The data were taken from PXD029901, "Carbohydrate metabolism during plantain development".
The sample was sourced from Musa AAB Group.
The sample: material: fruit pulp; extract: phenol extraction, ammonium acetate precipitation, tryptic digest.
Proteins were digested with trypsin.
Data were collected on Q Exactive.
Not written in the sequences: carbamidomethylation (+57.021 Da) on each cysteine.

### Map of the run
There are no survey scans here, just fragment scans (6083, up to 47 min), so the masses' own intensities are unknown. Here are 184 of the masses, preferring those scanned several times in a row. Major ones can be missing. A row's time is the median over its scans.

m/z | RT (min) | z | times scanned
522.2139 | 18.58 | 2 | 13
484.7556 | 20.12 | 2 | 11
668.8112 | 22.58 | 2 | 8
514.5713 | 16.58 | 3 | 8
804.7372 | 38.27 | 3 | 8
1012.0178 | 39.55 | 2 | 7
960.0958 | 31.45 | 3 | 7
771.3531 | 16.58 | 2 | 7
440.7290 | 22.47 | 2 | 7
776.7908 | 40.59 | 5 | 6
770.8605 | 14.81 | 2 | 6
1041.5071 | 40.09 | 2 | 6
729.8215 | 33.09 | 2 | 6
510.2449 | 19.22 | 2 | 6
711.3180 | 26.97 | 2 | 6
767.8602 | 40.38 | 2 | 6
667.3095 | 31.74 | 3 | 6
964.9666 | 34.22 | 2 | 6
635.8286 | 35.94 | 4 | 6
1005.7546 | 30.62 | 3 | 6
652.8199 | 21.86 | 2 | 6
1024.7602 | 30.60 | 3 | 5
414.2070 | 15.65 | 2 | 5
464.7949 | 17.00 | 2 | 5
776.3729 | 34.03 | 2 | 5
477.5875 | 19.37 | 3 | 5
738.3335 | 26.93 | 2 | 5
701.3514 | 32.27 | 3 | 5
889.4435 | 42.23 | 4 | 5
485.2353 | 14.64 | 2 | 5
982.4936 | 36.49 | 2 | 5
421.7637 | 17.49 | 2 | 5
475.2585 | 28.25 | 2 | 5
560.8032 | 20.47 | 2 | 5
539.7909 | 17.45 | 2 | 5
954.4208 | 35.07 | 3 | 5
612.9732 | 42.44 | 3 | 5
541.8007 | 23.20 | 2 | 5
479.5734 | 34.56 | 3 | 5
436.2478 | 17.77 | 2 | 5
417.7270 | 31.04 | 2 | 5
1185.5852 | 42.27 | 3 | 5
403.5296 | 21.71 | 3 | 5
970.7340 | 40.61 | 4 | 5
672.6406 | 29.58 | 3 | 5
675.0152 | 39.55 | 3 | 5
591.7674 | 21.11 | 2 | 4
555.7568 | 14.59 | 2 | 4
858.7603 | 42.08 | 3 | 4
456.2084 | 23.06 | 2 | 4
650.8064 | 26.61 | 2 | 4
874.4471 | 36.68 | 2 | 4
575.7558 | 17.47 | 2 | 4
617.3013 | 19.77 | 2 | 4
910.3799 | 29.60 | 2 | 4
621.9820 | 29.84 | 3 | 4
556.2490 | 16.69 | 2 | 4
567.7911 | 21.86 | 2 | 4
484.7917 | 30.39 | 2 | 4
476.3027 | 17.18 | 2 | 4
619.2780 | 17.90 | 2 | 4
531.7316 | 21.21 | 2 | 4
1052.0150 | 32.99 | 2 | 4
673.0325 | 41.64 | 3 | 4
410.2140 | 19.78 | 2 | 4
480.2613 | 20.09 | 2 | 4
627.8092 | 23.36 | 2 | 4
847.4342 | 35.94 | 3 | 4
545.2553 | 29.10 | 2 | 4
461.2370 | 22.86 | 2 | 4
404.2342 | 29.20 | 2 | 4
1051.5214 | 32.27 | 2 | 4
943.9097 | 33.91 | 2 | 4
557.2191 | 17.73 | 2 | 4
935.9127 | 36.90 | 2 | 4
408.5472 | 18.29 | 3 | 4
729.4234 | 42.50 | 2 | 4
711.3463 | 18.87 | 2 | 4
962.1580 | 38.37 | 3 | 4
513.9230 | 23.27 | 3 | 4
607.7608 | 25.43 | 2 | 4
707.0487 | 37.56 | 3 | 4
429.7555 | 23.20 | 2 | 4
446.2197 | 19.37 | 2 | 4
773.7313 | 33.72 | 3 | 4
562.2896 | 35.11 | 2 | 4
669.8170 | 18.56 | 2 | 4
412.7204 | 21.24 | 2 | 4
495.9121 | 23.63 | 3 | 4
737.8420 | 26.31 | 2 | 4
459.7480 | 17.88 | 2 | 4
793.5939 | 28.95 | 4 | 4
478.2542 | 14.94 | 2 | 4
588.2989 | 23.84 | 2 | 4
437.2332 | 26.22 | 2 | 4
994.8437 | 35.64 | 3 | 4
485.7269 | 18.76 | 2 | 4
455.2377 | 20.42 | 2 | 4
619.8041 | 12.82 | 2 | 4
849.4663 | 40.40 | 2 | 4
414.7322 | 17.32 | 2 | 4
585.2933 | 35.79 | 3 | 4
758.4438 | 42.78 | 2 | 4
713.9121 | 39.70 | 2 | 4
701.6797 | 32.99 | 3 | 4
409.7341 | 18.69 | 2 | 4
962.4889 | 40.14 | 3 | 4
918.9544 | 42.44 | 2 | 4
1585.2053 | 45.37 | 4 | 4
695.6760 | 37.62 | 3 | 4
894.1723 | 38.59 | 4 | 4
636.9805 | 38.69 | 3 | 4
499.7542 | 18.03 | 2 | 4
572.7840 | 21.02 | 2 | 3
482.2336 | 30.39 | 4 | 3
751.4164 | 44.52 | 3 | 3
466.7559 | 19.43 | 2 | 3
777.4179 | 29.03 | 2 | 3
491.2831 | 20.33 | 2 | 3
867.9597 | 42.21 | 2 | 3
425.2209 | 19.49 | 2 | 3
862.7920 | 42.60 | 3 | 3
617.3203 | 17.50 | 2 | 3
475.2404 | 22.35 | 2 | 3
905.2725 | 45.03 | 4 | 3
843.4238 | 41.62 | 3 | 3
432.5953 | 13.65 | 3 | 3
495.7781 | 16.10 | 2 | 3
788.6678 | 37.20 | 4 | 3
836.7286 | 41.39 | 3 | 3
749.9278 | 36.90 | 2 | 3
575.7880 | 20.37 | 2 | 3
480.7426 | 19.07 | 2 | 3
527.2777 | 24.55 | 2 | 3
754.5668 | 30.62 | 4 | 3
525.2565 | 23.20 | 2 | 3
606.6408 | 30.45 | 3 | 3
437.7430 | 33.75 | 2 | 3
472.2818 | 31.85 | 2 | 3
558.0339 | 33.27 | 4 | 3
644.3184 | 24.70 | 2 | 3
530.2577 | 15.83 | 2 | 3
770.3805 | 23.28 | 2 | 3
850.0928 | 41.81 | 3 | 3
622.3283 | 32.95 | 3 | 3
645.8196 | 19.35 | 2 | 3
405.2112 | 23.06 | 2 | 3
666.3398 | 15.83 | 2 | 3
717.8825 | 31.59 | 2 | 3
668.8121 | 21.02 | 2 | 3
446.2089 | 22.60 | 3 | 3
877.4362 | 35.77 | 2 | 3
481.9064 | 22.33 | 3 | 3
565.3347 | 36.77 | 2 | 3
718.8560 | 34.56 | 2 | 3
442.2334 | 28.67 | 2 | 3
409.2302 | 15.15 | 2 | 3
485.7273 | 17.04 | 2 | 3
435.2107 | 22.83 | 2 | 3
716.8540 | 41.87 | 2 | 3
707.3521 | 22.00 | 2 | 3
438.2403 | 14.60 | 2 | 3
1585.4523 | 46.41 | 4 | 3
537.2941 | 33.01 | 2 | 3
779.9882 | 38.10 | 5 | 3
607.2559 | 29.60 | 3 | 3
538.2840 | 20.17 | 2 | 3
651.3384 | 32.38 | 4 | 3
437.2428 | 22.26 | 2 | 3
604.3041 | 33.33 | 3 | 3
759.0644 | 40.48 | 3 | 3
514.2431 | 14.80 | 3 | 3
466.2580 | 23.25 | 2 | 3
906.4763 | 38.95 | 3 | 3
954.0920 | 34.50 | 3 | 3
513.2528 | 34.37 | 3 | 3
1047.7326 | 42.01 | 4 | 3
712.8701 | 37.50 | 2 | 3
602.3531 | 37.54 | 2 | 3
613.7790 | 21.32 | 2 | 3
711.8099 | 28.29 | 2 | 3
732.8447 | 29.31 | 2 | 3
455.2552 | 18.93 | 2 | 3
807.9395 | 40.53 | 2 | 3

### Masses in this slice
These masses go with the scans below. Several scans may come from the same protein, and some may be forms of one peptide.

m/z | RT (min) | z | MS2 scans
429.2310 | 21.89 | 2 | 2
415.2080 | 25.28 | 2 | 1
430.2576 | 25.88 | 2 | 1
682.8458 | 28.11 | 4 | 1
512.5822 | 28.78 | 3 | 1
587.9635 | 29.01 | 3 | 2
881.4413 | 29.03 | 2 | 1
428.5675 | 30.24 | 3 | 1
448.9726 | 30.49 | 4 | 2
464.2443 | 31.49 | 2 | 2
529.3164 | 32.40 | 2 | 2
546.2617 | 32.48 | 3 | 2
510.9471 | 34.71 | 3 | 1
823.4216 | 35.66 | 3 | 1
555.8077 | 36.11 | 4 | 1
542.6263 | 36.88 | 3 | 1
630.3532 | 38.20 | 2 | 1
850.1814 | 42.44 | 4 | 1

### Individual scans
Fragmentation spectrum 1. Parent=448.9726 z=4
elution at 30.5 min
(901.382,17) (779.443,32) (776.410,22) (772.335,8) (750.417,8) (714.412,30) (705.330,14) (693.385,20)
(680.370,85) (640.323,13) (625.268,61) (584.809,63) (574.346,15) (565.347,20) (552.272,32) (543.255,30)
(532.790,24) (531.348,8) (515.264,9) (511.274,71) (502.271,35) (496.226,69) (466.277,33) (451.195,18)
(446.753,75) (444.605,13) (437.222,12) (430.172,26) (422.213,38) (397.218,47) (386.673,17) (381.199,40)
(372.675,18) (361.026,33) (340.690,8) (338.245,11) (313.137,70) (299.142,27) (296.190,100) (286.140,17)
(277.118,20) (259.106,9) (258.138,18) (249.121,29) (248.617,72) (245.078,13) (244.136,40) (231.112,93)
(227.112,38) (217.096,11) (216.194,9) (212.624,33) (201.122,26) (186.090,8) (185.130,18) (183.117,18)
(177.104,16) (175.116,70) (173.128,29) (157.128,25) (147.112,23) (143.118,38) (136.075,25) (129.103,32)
First choice: SRHDEFEVSDFLRR
Probability: 0.99
Protein: Glutamate decarboxylase (GSMUA_143830.1, A0A804IYA2, Musa acuminata)
Marked peaks:
| m/z | ion |
|---|---|
| 296.190 | y4^2+ |
| 446.753 | y7^2+ |
| 248.617 | b4^2+ |
| 511.274 | y8^2+ |
| 313.137 | b5^2+ |
| 175.116 | y1 |
| 496.226 | b4 |
| 584.809 | y9^2+ |
| 625.268 | b5 |
| 397.218 | y6^2+ |
| 381.199 | b3 |
| 227.112 | b2-NH3 |
| 502.271 | y8-H2O^2+ |
| 249.121 | internal-EF-CO |
| 776.410 | y6-NH3 |
| 277.118 | internal-EF |
| 451.195 | b7^2+ |
| 386.673 | b6^2+ |
| 901.382 | b7 |
| 574.346 | y4-NH3 |
| 245.078 | internal-DE |
| 640.323 | y10-H2O^2+ |
| 259.106 | internal-EF-H2O |
| 772.335 | b6 |

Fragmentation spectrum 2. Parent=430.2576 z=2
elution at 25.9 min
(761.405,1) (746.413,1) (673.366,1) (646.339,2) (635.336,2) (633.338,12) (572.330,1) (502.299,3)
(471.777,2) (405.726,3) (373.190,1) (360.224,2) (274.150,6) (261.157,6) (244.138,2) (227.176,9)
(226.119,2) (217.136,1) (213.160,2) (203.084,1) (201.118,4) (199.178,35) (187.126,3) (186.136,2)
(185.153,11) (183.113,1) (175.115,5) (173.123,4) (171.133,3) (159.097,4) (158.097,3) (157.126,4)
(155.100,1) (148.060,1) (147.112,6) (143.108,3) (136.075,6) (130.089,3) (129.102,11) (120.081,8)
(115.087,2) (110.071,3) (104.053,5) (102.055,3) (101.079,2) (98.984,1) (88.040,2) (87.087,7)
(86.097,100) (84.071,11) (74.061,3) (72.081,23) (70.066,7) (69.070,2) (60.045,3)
First choice: LIMAAVNK
Probability: 0.99
Protein: Glutamate decarboxylase (GSMUA_143830.1, A0A804IYA2, Musa acuminata)
Marked peaks:
| m/z | ion |
|---|---|
| 86.097 | imm(L/I) |
| 199.178 | a2 |
| 72.081 | imm(V) |
| 633.338 | y6 |
| 129.102 | y1-H2O |
| 227.176 | b2 |
| 261.157 | y2 |
| 147.112 | y1 |
| 104.053 | imm(M) |
| 502.299 | y5 |
| 360.224 | y3 |
| 373.190 | internal-MAAV |
| 746.413 | y7 |
| 203.084 | internal-MA |

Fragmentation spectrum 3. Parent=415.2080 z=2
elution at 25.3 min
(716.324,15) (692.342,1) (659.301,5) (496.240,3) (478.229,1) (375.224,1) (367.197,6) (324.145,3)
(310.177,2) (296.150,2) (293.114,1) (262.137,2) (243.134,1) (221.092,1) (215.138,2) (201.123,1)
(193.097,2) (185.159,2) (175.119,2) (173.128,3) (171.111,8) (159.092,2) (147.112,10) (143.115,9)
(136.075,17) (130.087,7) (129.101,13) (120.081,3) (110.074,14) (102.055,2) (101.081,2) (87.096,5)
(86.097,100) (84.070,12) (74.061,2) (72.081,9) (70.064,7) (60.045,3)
First choice: LGYEGYK
Probability: 0.99
Protein: Glutamate decarboxylase (GSMUA_143830.1, A0A804IYA2, Musa acuminata)
Marked peaks:
| m/z | ion |
|---|---|
| 86.097 | imm(L/I) |
| 136.075 | imm(Y) |
| 716.324 | y6 |
| 129.101 | y1-H2O |
| 147.112 | y1 |
| 143.115 | a2 |
| 171.111 | b2 |
| 130.087 | y1-NH3 |
| 367.197 | y3 |
| 659.301 | y5 |
| 496.240 | y4 |
| 193.097 | internal-GY-CO |
| 102.055 | imm(E) |
| 310.177 | y2 |
| 221.092 | internal-GY |
| 478.229 | y4-H2O |
| 293.114 | internal-YE |

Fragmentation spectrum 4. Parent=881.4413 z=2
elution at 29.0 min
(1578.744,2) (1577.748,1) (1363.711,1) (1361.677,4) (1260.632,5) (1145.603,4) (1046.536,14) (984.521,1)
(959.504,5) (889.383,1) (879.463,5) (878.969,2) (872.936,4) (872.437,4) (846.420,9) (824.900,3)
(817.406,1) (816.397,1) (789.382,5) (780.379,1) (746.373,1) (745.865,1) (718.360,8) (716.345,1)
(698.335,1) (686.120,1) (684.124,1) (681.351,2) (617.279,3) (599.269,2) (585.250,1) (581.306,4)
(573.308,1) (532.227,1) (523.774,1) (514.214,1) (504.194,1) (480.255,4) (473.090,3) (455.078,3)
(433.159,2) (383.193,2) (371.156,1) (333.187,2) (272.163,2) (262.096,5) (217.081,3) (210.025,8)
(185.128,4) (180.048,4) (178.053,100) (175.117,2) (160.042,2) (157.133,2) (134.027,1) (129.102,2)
First choice: IASETDVSIQHTFASR
Probability: 0.99
Protein: Glutamate decarboxylase (GSMUA_143830.1, A0A804IYA2, Musa acuminata)
Marked peaks:
| m/z | ion |
|---|---|
| 1046.536 | y9 |
| 846.420 | y7 |
| 718.360 | y6 |
| 789.382 | y14^2+ |
| 1260.632 | y11 |
| 959.504 | y8 |
| 872.936 | prec-NH3^2+ |
| 581.306 | y5 |
| 1145.603 | y10 |
| 480.255 | y4 |
| 1361.677 | y12 |
| 872.437 | prec-H2O^2+ |
| 185.128 | b2 |
| 617.279 | b6 |
| 824.900 | y15^2+ |
| 175.117 | y1 |
| 157.133 | a2 |
| 333.187 | y3 |
| 681.351 | y12^2+ |
| 433.159 | internal-SETD |
| 1578.744 | y14 iso1 |
| 272.163 | b3 |
| 599.269 | b6-H2O |
| 383.193 | b4-H2O |
| 1577.748 | y14 |
| 716.345 | b7 |
| 573.308 | y10^2+ |
| 746.373 | y13^2+ iso1 |
| 698.335 | b7-H2O |
| 780.379 | y14-H2O^2+ |
| 745.865 | y13^2+ |
| 523.774 | y9^2+ |

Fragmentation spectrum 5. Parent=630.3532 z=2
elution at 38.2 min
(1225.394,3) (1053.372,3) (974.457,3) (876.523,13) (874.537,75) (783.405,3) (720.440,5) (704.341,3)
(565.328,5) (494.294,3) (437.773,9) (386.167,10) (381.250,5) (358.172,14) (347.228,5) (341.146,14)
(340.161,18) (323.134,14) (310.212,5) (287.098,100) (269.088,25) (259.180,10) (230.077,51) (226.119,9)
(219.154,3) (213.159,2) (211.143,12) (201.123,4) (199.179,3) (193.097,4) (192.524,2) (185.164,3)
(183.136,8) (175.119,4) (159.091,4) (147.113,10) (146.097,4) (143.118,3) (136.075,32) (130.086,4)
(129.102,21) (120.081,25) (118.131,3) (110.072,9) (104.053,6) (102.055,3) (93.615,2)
First choice: DNGVPLVAFSLK
Probability: 0.99
Protein: Glutamate decarboxylase (GSMUA_143830.1, A0A804IYA2, Musa acuminata)
Marked peaks:
| m/z | ion |
|---|---|
| 287.098 | b3 |
| 874.537 | y8 |
| 230.077 | b2 |
| 120.081 | imm(F) |
| 269.088 | b3-H2O |
| 129.102 | y1-H2O |
| 358.172 | a4 |
| 211.143 | internal-PL |
| 147.113 | y1 |
| 386.167 | b4 |
| 437.773 | y8^2+ |
| 381.250 | internal-PLVA |
| 310.212 | internal-VPL |
| 347.228 | y3 |
| 565.328 | y5 |
| 130.086 | y1-NH3 |
| 201.123 | internal-SL |
| 494.294 | y4 |
| 185.164 | internal-LV-CO |
| 213.159 | internal-LV |

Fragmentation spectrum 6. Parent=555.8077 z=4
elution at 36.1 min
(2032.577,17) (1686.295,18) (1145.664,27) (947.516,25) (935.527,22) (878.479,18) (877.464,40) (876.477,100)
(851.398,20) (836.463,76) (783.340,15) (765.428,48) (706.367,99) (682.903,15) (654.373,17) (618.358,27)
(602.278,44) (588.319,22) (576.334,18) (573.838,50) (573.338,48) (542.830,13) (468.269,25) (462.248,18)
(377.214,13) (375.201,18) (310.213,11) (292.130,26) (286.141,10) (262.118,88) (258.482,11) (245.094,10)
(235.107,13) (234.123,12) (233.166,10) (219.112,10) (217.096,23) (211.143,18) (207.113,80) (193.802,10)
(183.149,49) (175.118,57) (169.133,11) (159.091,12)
First choice: FNIVSKDNGVPLVAFSLKDR via the M+1 peak
Probability: 0.80
Next best: FDIVSKDNGVPLVAFSLKDR (confidence 0.10)
More than one sequence is compatible with the scan.
Marked peaks (top candidate):
| m/z | ion |
|---|---|
| 262.118 | b2 |
| 836.463 | y7 |
| 175.118 | y1 |
| 573.838 | y10^2+ iso1 |
| 765.428 | y6 |
| 573.338 | y10^2+ |
| 1145.664 | y10 |
| 618.358 | y5 |
| 468.269 | y8^2+ |
| 935.527 | y8 |
| 375.201 | b3 |
| 234.123 | a2 |
| 310.213 | internal-VPL |
| 245.094 | b2-NH3 |

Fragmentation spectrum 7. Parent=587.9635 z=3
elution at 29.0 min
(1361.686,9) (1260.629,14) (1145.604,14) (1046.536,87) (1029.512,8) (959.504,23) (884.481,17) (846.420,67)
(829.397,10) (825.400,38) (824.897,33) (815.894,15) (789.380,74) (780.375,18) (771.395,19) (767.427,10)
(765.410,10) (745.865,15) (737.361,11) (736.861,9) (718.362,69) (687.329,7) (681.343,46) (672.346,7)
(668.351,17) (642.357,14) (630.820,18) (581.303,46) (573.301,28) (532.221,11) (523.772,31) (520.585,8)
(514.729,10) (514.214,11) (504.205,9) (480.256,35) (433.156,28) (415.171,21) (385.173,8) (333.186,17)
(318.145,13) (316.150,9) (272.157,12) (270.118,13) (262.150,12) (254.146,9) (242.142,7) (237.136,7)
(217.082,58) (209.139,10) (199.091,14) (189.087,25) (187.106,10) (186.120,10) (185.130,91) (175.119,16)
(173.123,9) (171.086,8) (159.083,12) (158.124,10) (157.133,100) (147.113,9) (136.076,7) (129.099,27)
The same neutral mass as scan 4, at another charge and at about the same time. Recurring here: that scan's y10, y10^2+, y11, y12, y12^2+, y13^2+, y14^2+ and y15^2+.
First choice: IASETDVSIQHTFASR
Probability: 0.99
Protein: Glutamate decarboxylase (GSMUA_143830.1, A0A804IYA2, Musa acuminata)
Marked peaks:
| m/z | ion |
|---|---|
| 157.133 | a2 |
| 185.130 | b2 |
| 1046.536 | y9 |
| 789.380 | y14^2+ |
| 718.362 | y6 |
| 846.420 | y7 |
| 217.082 | internal-SE |
| 681.343 | y12^2+ |
| 581.303 | y5 |
| 825.400 | y15^2+ iso1 |
| 480.256 | y4 |
| 824.897 | y15^2+ |
| 523.772 | y9^2+ |
| 433.156 | internal-SETD |
| 573.301 | y10^2+ |
| 189.087 | internal-SE-CO |
| 959.504 | y8 |
| 780.375 | y14-H2O^2+ |
| 630.820 | y11^2+ |
| 333.186 | y3 |
| 175.119 | y1 |
| 745.865 | y13^2+ |
| 815.894 | y15-H2O^2+ |
| 1145.604 | y10 |
| 1260.629 | y11 |
| 262.150 | y2 |
| 272.157 | b3 |
| 737.361 | y13-H2O^2+ iso1 |
| 829.397 | y7-NH3 |
| 187.106 | internal-VS |
| 316.150 | internal-TDV |
| 1361.686 | y12 |
| 736.861 | y13-H2O^2+ |
| 1029.512 | y9-NH3 |

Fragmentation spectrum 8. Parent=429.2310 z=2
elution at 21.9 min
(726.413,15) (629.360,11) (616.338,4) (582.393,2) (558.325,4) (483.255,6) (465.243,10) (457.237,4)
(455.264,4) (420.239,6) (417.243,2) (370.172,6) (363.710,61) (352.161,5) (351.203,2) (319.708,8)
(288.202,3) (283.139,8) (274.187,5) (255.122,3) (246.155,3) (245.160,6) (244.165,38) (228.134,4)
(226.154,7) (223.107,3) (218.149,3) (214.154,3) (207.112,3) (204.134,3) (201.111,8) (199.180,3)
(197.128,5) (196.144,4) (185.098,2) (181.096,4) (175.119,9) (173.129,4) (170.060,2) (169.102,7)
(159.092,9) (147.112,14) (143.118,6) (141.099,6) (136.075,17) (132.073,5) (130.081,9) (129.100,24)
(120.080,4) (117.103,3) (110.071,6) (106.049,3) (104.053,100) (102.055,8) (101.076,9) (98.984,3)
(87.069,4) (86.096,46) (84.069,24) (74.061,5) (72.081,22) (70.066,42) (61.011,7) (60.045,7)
First choice: MPANSIPK
Probability: 0.99
Protein: Glutamate decarboxylase (GSMUA_143830.1, A0A804IYA2, Musa acuminata)
Marked peaks:
| m/z | ion |
|---|---|
| 104.053 | imm(M) |
| 363.710 | y7^2+ |
| 86.096 | imm(L/I) |
| 70.066 | imm(P) |
| 244.165 | y2 |
| 129.100 | y1-H2O |
| 726.413 | y7 |
| 147.112 | y1 |
| 629.360 | y6 |
| 283.139 | internal-PAN |
| 226.154 | y2-H2O |
| 60.045 | imm(S) |
| 483.255 | internal-PANSI |
| 370.172 | internal-PANS |
| 558.325 | y5 |

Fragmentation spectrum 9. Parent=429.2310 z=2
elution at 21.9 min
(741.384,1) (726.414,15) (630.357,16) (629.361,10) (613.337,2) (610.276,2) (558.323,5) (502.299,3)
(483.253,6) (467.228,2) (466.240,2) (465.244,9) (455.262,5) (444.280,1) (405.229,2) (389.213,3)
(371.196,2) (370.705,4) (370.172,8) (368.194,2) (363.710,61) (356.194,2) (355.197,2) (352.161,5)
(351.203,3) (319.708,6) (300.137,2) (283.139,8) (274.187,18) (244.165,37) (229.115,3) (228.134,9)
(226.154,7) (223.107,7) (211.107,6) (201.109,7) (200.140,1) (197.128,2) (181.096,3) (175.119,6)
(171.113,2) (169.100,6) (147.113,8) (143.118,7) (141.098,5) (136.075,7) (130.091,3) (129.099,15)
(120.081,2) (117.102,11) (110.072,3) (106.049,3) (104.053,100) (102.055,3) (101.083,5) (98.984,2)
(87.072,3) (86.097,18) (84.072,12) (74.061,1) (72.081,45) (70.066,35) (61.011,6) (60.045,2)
Same precursor as scan 8 and at about the same time. Recurring here: scan 8's y1, y2, y5, y6, y7 and y7^2+.
First choice: MPANSIPK
Probability: 0.99
Protein: Glutamate decarboxylase (GSMUA_143830.1, A0A804IYA2, Musa acuminata)
Marked peaks:
| m/z | ion |
|---|---|
| 104.053 | imm(M) |
| 363.710 | y7^2+ |
| 244.165 | y2 |
| 70.066 | imm(P) |
| 86.097 | imm(L/I) |
| 726.414 | y7 |
| 629.361 | y6 |
| 283.139 | internal-PAN |
| 370.172 | internal-PANS |
| 147.113 | y1 |
| 226.154 | y2-H2O |
| 483.253 | internal-PANSI |
| 558.323 | y5 |
| 300.137 | b3 |
| 60.045 | imm(S) |
| 355.197 | y7-NH3^2+ |
| 444.280 | y4 |

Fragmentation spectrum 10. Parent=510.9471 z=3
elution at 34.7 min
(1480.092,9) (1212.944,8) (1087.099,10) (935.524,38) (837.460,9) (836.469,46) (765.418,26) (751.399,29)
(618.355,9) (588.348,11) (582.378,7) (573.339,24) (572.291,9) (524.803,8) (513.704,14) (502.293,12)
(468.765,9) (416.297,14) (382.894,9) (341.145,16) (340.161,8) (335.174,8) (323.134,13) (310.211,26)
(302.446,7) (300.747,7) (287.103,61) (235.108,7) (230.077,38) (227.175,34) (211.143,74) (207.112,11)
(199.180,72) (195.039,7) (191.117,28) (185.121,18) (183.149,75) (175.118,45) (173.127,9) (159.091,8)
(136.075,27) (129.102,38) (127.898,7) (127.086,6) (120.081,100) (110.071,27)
Relative to scan 5, the neutral mass is about 271.13 Da heavier. Recurring here: scan 5's b2 and b3. Shifted by that mass, divided by the ion's charge: scan 5's y3 to 618.355 (y5 here), y4 to 765.418 (y6 here), y5 to 836.469 (y7 here), y8^2+ to 573.339 (y10^2+ here).
First choice: DNGVPLVAFSLKDR
Probability: 0.99
Protein: Glutamate decarboxylase (GSMUA_143830.1, A0A804IYA2, Musa acuminata)
Marked peaks:
| m/z | ion |
|---|---|
| 120.081 | imm(F) |
| 287.103 | b3 |
| 836.469 | y7 |
| 175.118 | y1 |
| 230.077 | b2 |
| 935.524 | y8 |
| 310.211 | internal-VPL |
| 765.418 | y6 |
| 573.339 | y10^2+ |
| 618.355 | y5 |
| 524.803 | y9^2+ |

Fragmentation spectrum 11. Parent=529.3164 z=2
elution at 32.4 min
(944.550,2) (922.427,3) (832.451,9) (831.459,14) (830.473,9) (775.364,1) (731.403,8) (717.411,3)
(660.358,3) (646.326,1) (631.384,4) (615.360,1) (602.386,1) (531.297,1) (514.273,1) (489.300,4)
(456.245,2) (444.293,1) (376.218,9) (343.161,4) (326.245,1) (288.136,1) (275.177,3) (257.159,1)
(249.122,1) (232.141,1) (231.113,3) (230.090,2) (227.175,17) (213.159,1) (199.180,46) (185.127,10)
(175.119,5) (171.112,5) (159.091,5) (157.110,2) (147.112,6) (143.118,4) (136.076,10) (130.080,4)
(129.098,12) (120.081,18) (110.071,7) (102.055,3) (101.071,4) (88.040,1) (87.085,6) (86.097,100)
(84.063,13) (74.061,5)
First choice: LLNDLLTQK
Probability: 0.99
Protein: Glutamate decarboxylase (GSMUA_143830.1, A0A804IYA2, Musa acuminata)
Marked peaks:
| m/z | ion |
|---|---|
| 86.097 | imm(L/I) |
| 199.180 | a2 |
| 227.175 | b2 |
| 831.459 | y7 |
| 376.218 | y3 |
| 147.112 | y1 |
| 74.061 | imm(T) |
| 343.161 | internal-LND |
| 489.300 | y4 |
| 101.071 | imm(Q) |
| 717.411 | y6 |
| 456.245 | b4 |
| 944.550 | y8 |
| 602.386 | y5 |
| 88.040 | imm(D) |
| 257.159 | y2-H2O |

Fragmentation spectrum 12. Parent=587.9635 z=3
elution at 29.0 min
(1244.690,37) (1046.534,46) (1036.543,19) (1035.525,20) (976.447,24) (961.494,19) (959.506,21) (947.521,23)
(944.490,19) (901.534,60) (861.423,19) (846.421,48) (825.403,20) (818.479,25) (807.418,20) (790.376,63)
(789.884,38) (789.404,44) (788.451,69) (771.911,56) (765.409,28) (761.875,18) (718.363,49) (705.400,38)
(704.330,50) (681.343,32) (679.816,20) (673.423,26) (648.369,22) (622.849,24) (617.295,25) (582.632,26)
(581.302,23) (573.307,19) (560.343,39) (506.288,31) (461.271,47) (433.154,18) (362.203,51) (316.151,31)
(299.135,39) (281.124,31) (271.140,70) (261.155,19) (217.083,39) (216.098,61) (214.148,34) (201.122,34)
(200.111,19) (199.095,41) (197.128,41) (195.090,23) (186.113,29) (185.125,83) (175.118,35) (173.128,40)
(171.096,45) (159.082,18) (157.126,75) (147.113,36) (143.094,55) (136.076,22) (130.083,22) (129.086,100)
Same precursor as scan 7 and at about the same time. Recurring here: scan 7's y1, y5, y6, y7, y8, y9, y10^2+ and y12^2+.
First choice: IASETDVSIQHTFASR
Probability: 0.99
Protein: Glutamate decarboxylase (GSMUA_143830.1, A0A804IYA2, Musa acuminata)
Marked peaks:
| m/z | ion |
|---|---|
| 185.125 | b2 |
| 718.363 | y6 |
| 846.421 | y7 |
| 1046.534 | y9 |
| 175.118 | y1 |
| 681.343 | y12^2+ |
| 581.302 | y5 |
| 959.506 | y8 |
| 573.307 | y10^2+ |
Further peaks fit a co-eluting peptide: TNPSNPSIELGPEFKK [z=3] - y1 147.113, b2 216.098, y5 648.369, y7 818.479, y8 947.521, y11 1244.690

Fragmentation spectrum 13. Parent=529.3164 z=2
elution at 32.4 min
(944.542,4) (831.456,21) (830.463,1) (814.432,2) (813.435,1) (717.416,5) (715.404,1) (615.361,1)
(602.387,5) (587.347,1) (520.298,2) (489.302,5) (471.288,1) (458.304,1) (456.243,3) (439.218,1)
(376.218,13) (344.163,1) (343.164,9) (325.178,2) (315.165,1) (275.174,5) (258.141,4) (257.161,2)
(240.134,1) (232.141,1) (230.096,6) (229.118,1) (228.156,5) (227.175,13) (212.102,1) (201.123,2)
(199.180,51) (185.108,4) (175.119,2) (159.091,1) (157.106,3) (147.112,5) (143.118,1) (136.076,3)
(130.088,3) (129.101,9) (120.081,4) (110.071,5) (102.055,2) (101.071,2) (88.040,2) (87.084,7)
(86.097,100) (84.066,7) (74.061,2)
Same precursor as scan 11 and at about the same time. The peaks in common include scan 11's b4, y1, y3, y4, y5, y6, y7 and y8.
First choice: LLNDLLTQK
Probability: 0.99
Protein: Glutamate decarboxylase (GSMUA_143830.1, A0A804IYA2, Musa acuminata)
Marked peaks:
| m/z | ion |
|---|---|
| 86.097 | imm(L/I) |
| 199.180 | a2 |
| 831.456 | y7 |
| 227.175 | b2 |
| 376.218 | y3 |
| 129.101 | y1-H2O |
| 717.416 | y6 |
| 489.302 | y4 |
| 602.387 | y5 |
| 147.112 | y1 |
| 275.174 | y2 |
| 944.542 | y8 |
| 258.141 | y2-NH3 |
| 456.243 | b4 |
| 130.088 | y1-NH3 |
| 101.071 | imm(Q) |
| 257.161 | y2-H2O |
| 814.432 | y7-NH3 |
| 74.061 | imm(T) |
| 88.040 | imm(D) |
| 201.123 | internal-DL-CO |
| 229.118 | internal-DL |
| 471.288 | y4-H2O |
| 439.218 | b4-NH3 |

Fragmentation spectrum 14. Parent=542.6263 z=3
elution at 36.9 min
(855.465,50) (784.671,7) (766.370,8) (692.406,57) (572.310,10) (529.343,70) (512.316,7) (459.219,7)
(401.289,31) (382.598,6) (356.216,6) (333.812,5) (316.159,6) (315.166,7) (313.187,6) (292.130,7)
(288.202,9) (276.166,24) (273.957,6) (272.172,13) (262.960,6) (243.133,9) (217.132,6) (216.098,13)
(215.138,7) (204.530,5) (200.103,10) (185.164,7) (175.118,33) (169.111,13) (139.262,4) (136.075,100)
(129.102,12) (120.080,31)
First choice: GSSQVIAQYYQLIR
Probability: 0.99
Protein: Glutamate decarboxylase (GSMUA_143830.1, A0A804IYA2, Musa acuminata)
Marked peaks:
| m/z | ion |
|---|---|
| 136.075 | imm(Y) |
| 529.343 | y4 |
| 692.406 | y5 |
| 855.465 | y6 |
| 175.118 | y1 |
| 401.289 | y3 |
| 216.098 | internal-SQ |
| 200.103 | internal-AQ |
| 288.202 | y2 |
| 512.316 | y4-NH3 |
| 459.219 | b5 |
| 315.166 | internal-SQV |
| 292.130 | internal-QY |
| 313.187 | internal-IAQ |

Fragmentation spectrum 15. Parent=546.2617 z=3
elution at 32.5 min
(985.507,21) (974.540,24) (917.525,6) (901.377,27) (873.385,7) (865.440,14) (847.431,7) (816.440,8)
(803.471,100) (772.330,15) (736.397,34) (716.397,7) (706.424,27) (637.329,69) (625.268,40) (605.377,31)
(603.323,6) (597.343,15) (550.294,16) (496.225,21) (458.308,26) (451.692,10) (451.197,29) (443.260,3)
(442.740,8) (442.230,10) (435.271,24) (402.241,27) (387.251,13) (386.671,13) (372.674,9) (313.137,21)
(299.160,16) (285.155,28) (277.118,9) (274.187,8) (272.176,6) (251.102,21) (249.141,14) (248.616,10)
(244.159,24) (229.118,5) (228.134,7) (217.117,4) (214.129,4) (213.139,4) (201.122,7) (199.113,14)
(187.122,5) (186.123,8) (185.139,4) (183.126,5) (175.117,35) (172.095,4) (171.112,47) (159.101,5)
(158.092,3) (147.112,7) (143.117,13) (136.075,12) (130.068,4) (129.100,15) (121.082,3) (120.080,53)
Compared with scan 1, the neutral mass is about 156.10 Da lighter. Recurring here: scan 1's b4^2+, b5, b5^2+, b6, b6^2+, b7, b7^2+ and y1.
First choice: SRHDEFEVSDFLR
Probability: 0.99
Protein: Glutamate decarboxylase (GSMUA_143830.1, A0A804IYA2, Musa acuminata)
Marked peaks:
| m/z | ion |
|---|---|
| 637.329 | y5 |
| 120.080 | imm(F) |
| 625.268 | b5 |
| 175.117 | y1 |
| 736.397 | y6 |
| 451.197 | b7^2+ |
| 901.377 | b7 |
| 435.271 | y3 |
| 313.137 | b5^2+ |
| 496.225 | b4 |
| 550.294 | y4 |
| 772.330 | b6 |
| 865.440 | y7 |
| 386.671 | b6^2+ |
| 248.616 | b4^2+ |
| 847.431 | y7-H2O |
| 873.385 | a7 |
| 158.092 | y1-NH3 |

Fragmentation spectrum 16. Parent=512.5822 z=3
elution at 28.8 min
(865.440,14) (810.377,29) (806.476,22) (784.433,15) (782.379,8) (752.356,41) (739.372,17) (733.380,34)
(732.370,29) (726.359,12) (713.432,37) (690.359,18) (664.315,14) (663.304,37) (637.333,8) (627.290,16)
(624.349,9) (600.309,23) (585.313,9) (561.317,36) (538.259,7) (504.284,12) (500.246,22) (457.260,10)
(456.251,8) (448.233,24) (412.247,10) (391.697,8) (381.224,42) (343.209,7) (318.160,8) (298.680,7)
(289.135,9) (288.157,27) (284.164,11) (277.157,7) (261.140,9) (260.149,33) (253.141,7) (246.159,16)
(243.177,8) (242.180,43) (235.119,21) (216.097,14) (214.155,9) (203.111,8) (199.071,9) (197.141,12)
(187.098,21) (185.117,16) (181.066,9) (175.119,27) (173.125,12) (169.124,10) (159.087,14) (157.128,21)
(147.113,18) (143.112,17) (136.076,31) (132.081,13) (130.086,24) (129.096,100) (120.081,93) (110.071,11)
First choice: LRDDYFVMDPHK
Probability: 0.99
Protein: Glutamate decarboxylase (GSMUA_143830.1, A0A804IYA2, Musa acuminata)
Marked peaks:
| m/z | ion |
|---|---|
| 120.081 | imm(F) |
| 381.224 | y3 |
| 663.304 | b5 |
| 136.076 | imm(Y) |
| 810.377 | b6 |
| 130.086 | y1-NH3 |
| 500.246 | b4 |
| 147.113 | y1 |
| 627.290 | y5 |
| 726.359 | y6 |
| 110.071 | imm(H) |
| 782.379 | a6 |

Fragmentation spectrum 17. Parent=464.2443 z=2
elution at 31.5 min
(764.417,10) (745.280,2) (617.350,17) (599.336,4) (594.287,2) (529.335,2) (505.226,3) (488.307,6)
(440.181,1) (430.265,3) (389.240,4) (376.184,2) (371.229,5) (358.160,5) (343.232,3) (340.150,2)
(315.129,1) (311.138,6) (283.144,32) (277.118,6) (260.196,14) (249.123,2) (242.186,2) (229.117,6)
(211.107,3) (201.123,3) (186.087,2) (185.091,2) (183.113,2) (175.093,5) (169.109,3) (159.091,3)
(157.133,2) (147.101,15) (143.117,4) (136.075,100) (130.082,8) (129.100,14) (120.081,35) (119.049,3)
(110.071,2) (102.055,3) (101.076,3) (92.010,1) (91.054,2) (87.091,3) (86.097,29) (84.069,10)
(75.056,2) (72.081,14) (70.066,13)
First choice: YFEVELK
Probability: 0.80
Next best: YFEVEIK (confidence 0.15)
These differ only by I and L, which have the same mass.
Protein: Glutamate decarboxylase (GSMUA_143830.1, A0A804IYA2, Musa acuminata)
Marked peaks (top candidate):
| m/z | ion |
|---|---|
| 136.075 | imm(Y) |
| 120.081 | imm(F) |
| 283.144 | a2 |
| 86.097 | imm(L/I) |
| 617.350 | y5 |
| 72.081 | imm(V) |
| 260.196 | y2 |
| 129.100 | y1-H2O |
| 764.417 | y6 |
| 488.307 | y4 |
| 277.118 | internal-FE |
| 229.117 | internal-EV |
| 311.138 | b2 |
| 358.160 | internal-EVE |
| 371.229 | y3-H2O |
| 599.336 | y5-H2O |
| 389.240 | y3 |
| 102.055 | imm(E) |
| 201.123 | internal-EV-CO |
| 211.107 | internal-EV-H2O |
| 505.226 | internal-FEVE |
| 340.150 | internal-EVE-H2O |
| 249.123 | internal-FE-CO |
| 242.186 | y2-H2O |
| 376.184 | internal-FEV |
| 440.181 | b3 |

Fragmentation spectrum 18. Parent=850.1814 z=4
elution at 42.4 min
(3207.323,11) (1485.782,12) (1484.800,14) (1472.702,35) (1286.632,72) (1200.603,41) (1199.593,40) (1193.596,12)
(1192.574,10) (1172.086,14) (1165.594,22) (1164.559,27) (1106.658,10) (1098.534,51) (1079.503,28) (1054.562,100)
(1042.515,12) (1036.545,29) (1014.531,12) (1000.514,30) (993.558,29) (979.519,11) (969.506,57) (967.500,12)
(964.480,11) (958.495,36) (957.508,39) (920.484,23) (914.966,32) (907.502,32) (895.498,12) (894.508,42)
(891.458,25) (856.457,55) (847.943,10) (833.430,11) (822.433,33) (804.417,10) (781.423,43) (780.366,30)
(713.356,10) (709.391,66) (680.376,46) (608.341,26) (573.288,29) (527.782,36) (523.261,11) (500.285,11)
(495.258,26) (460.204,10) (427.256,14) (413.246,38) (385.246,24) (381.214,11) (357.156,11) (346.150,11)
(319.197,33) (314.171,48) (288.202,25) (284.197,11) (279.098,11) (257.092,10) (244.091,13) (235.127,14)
First choice: SKEDLPEELIFHINYLGTDQPTFTLNFSK via the M+1 peak
Probability: 0.90
Protein: Glutamate decarboxylase (GSMUA_143830.1, A0A804IYA2, Musa acuminata)
Marked peaks:
| m/z | ion |
|---|---|
| 1054.562 | y9 |
| 709.391 | y6 |
| 856.457 | y7 |
| 957.508 | y8 |
| 527.782 | y9^2+ |
| 914.966 | b15^2+ |
| 1036.545 | y9-H2O |
| 573.288 | b5 |
| 495.258 | y4 |
| 608.341 | y5 |
| 1165.594 | y10-NH3 |
| 1172.086 | b20^2+ |
| 833.430 | b14^2+ |
| 381.214 | y3 |
| 460.204 | b4 |

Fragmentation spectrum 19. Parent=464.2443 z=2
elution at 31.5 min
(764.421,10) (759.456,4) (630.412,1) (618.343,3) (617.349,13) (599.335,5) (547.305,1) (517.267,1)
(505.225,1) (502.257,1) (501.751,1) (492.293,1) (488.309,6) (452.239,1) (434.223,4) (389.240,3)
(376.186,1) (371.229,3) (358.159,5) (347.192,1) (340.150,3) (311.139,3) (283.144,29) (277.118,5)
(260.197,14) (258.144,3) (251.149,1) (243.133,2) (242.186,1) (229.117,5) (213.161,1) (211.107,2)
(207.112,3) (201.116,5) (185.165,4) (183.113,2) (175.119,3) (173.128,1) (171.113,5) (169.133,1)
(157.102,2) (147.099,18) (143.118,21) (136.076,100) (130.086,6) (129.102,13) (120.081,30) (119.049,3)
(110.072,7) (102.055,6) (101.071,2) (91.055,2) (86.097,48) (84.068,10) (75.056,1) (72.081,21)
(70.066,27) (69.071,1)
First choice: YFEVELK
Probability: 0.80
Next best: YFEVEIK (confidence 0.15)
These differ only by I and L, which have the same mass.
Protein: Glutamate decarboxylase (GSMUA_143830.1, A0A804IYA2, Musa acuminata)
Marked peaks (top candidate):
| m/z | ion |
|---|---|
| 136.076 | imm(Y) |
| 86.097 | imm(L/I) |
| 120.081 | imm(F) |
| 283.144 | a2 |
| 72.081 | imm(V) |
| 260.197 | y2 |
| 129.102 | y1-H2O |
| 617.349 | y5 |
| 764.421 | y6 |
| 130.086 | y1-NH3 |
| 488.309 | y4 |
| 102.055 | imm(E) |
| 358.159 | internal-EVE |
| 229.117 | internal-EV |
| 599.335 | y5-H2O |
| 277.118 | internal-FE |
| 340.150 | internal-EVE-H2O |
| 389.240 | y3 |
| 311.139 | b2 |
| 371.229 | y3-H2O |
| 243.133 | internal-EL |
| 211.107 | internal-EV-H2O |
| 376.186 | internal-FEV |
| 242.186 | y2-H2O |

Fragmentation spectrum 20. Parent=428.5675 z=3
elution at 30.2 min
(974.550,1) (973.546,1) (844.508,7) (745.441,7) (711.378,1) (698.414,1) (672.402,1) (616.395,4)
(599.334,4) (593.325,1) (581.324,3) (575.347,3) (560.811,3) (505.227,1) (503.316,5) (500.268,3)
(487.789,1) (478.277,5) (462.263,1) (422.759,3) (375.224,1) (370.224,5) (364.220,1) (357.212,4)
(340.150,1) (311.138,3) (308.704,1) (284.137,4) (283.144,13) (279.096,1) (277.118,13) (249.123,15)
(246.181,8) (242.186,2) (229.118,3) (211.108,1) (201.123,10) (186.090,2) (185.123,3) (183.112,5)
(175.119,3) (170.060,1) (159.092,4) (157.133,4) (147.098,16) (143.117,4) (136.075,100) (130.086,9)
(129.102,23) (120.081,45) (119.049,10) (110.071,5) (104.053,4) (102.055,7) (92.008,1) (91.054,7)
First choice: YFEVELKEVK
Probability: 0.80
Next best: YFEVEIKEVK (confidence 0.15)
These differ only by I and L, which have the same mass.
Protein: Glutamate decarboxylase (GSMUA_143830.1, A0A804IYA2, Musa acuminata)
Marked peaks (top candidate):
| m/z | ion |
|---|---|
| 136.075 | imm(Y) |
| 120.081 | imm(F) |
| 129.102 | y1-H2O |
| 249.123 | internal-FE-CO |
| 283.144 | a2 |
| 277.118 | internal-FE |
| 201.123 | internal-EV-CO |
| 130.086 | y1-NH3 |
| 246.181 | y2 |
| 745.441 | y6 |
| 102.055 | imm(E) |
| 844.508 | y7 |
| 478.277 | y8-H2O^2+ |
| 503.316 | y4 |
| 357.212 | y3-H2O |
| 616.395 | y5 |
| 422.759 | y7^2+ |
| 229.118 | internal-EV |
| 560.811 | y9^2+ |
| 500.268 | internal-ELKE |
| 311.138 | b2 |
| 242.186 | internal-LK |
| 211.108 | internal-EV-H2O |
| 375.224 | y3 |
| 974.550 | y8 iso1 |
| 505.227 | internal-FEVE |
| 973.546 | y8 |
| 364.220 | y6-H2O^2+ |
| 308.704 | y5^2+ |

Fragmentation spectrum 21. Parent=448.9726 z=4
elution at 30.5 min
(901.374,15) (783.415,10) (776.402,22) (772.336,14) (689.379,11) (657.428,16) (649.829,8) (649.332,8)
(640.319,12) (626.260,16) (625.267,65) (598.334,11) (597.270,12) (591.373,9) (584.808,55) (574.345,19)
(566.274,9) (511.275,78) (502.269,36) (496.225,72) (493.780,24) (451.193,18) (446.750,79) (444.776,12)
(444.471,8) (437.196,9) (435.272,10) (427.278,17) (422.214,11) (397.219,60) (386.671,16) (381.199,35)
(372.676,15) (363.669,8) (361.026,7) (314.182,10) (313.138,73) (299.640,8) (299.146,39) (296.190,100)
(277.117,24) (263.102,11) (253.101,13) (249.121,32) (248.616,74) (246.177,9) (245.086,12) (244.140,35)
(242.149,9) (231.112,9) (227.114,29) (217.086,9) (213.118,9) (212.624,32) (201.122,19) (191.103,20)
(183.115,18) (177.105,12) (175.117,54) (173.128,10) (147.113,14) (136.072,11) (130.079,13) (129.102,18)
Same precursor as scan 1 and at about the same time. Shared peaks include scan 1's b7, b7^2+, y1, y4^2+, y6^2+, y7^2+, y8^2+ and y9^2+.
First choice: SRHDEFEVSDFLRR
Probability: 0.99
Protein: Glutamate decarboxylase (GSMUA_143830.1, A0A804IYA2, Musa acuminata)
Marked peaks:
| m/z | ion |
|---|---|
| 296.190 | y4^2+ |
| 446.750 | y7^2+ |
| 511.275 | y8^2+ |
| 248.616 | b4^2+ |
| 313.138 | b5^2+ |
| 496.225 | b4 |
| 625.267 | b5 |
| 397.219 | y6^2+ |
| 584.808 | y9^2+ |
| 175.117 | y1 |
| 502.269 | y8-H2O^2+ |
| 381.199 | b3 |
| 244.140 | b2 |
| 249.121 | internal-EF-CO |
| 227.114 | b2-NH3 |
| 277.117 | internal-EF |
| 776.402 | y6-NH3 |
| 191.103 | b3^2+ |
| 574.345 | y4-NH3 |
| 451.193 | b7^2+ |
| 427.278 | y3-NH3 |
| 386.671 | b6^2+ |
| 901.374 | b7 |
| 772.336 | b6 |
| 640.319 | y10-H2O^2+ |
| 597.270 | a5 |
| 263.102 | internal-DF |
| 591.373 | y4 |
| 649.829 | y10^2+ iso1 |
| 649.332 | y10^2+ |
| 444.471 | prec-H2O^4+ |

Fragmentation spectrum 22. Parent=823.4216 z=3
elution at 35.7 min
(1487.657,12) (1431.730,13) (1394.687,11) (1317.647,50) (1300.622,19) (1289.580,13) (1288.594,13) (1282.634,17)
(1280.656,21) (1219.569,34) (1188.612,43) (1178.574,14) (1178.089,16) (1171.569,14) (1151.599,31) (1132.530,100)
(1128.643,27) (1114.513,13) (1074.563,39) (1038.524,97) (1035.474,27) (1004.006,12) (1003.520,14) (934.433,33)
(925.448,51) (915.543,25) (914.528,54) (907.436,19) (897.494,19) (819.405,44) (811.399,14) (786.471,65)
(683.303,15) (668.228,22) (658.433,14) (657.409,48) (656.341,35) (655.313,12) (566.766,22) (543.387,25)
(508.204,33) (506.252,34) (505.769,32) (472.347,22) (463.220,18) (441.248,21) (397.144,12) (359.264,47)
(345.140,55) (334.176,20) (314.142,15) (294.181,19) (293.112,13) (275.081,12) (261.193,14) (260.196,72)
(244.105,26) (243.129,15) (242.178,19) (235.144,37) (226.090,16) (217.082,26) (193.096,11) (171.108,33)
First choice: LGYEGYKNIIENCQENALVLK
Probability: 0.99
Protein: Glutamate decarboxylase (GSMUA_143830.1, A0A804IYA2, Musa acuminata)
Marked peaks:
| m/z | ion |
|---|---|
| 1038.524 | b9 |
| 260.196 | y2 |
| 786.471 | y7 |
| 914.528 | y8 |
| 925.448 | b8 |
| 1317.647 | y11 |
| 359.264 | y3 |
| 1188.612 | y10 |
| 1074.563 | y9 |
| 1151.599 | b10 |
| 543.387 | y5 |
| 472.347 | y4 |
| 1280.656 | b11 |
| 334.176 | b3 |
| 897.494 | y8-NH3 |
| 907.436 | b8-H2O |
| 1300.622 | y11-NH3 |
| 463.220 | b4 |
| 1178.089 | y20^2+ |
| 683.303 | b6 |
| 1003.520 | y17^2+ |
| 811.399 | b7 |
| 1171.569 | y10-NH3 |
| 293.112 | internal-YE |
| 655.313 | a6 |
| 275.081 | internal-NC |
| 1394.687 | b12 |

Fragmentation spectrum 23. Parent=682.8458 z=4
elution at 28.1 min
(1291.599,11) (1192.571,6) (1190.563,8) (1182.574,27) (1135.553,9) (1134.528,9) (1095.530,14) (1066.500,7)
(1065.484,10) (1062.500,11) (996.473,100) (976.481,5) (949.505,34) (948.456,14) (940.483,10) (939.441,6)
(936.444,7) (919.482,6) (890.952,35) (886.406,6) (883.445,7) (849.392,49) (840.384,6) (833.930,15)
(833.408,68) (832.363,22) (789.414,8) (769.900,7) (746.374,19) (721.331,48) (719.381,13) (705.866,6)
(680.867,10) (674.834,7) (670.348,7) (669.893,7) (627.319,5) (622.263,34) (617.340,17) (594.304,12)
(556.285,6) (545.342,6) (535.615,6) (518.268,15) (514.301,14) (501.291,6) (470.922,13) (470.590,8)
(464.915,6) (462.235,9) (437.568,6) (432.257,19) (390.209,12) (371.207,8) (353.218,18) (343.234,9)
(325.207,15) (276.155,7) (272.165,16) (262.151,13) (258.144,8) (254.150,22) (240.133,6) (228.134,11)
First choice: KAEGKPCDKPNIVTGANVQVCWEK
Probability: 0.99
Protein: Glutamate decarboxylase (GSMUA_143830.1, A0A804IYA2, Musa acuminata)
Marked peaks:
| m/z | ion |
|---|---|
| 849.392 | y6 |
| 721.331 | y5 |
| 890.952 | b17^2+ |
| 622.263 | y4 |
| 832.363 | y6-NH3 |
| 833.930 | b16^2+ |
| 514.301 | b5 |
| 948.456 | y7 |
| 719.381 | b13^2+ |
| 594.304 | b17^3+ |
| 1291.599 | y11 |
| 1062.500 | y8 |
| 940.483 | b18^2+ |
| 462.235 | y3 |
| 789.414 | b15-H2O^2+ |
| 258.144 | y2-H2O |
| 1190.563 | y10 |
| 276.155 | y2 |
| 769.900 | b14^2+ |
| 556.285 | b10^2+ |
| 886.406 | b8 |
| 627.319 | b18^3+ |

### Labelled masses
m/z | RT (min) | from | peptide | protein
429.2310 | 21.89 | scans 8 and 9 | MPANSIPK | Glutamate decarboxylase (A0A804IYA2)
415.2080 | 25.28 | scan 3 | LGYEGYK | Glutamate decarboxylase (A0A804IYA2)
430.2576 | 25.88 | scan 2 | LIMAAVNK | Glutamate decarboxylase (A0A804IYA2)
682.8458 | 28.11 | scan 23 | KAEGKPCDKPNIVTGANVQVCWEK | Glutamate decarboxylase (A0A804IYA2)
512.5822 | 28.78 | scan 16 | LRDDYFVMDPHK | Glutamate decarboxylase (A0A804IYA2)
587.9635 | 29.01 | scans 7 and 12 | IASETDVSIQHTFASR | Glutamate decarboxylase (A0A804IYA2)
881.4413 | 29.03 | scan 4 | IASETDVSIQHTFASR | Glutamate decarboxylase (A0A804IYA2)
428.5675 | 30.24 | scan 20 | YFEVELKEVK (I or L uncertain) | Glutamate decarboxylase (A0A804IYA2)
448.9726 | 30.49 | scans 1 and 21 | SRHDEFEVSDFLRR | Glutamate decarboxylase (A0A804IYA2)
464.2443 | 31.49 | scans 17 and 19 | YFEVELK (I or L uncertain) | Glutamate decarboxylase (A0A804IYA2)
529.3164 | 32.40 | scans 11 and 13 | LLNDLLTQK | Glutamate decarboxylase (A0A804IYA2)
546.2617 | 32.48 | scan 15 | SRHDEFEVSDFLR | Glutamate decarboxylase (A0A804IYA2)
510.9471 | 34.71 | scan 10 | DNGVPLVAFSLKDR | Glutamate decarboxylase (A0A804IYA2)
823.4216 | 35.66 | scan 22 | LGYEGYKNIIENCQENALVLK | Glutamate decarboxylase (A0A804IYA2)
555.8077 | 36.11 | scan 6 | FNIVSKDNGVPLVAFSLKDR via the M+1 peak (uncertain) | -
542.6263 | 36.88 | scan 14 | GSSQVIAQYYQLIR | Glutamate decarboxylase (A0A804IYA2)
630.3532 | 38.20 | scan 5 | DNGVPLVAFSLK | Glutamate decarboxylase (A0A804IYA2)
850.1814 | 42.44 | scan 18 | SKEDLPEELIFHINYLGTDQPTFTLNFSK via the M+1 peak | Glutamate decarboxylase (A0A804IYA2)

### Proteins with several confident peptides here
- Scans 1, 2, 3, 4, 5, 7, 8, 9, 10, 11, 12, 13, 14, 15, 16, 17, 18, 19, 20, 21, 22 and 23: 16 peptides of Glutamate decarboxylase (GSMUA_143830.1, A0A804IYA2, Musa acuminata). These scans cover residues 6-21, 32-39, 75-82, 146-169, 173-194, 223-231, 292-355 and 370-397 of its 489 residues.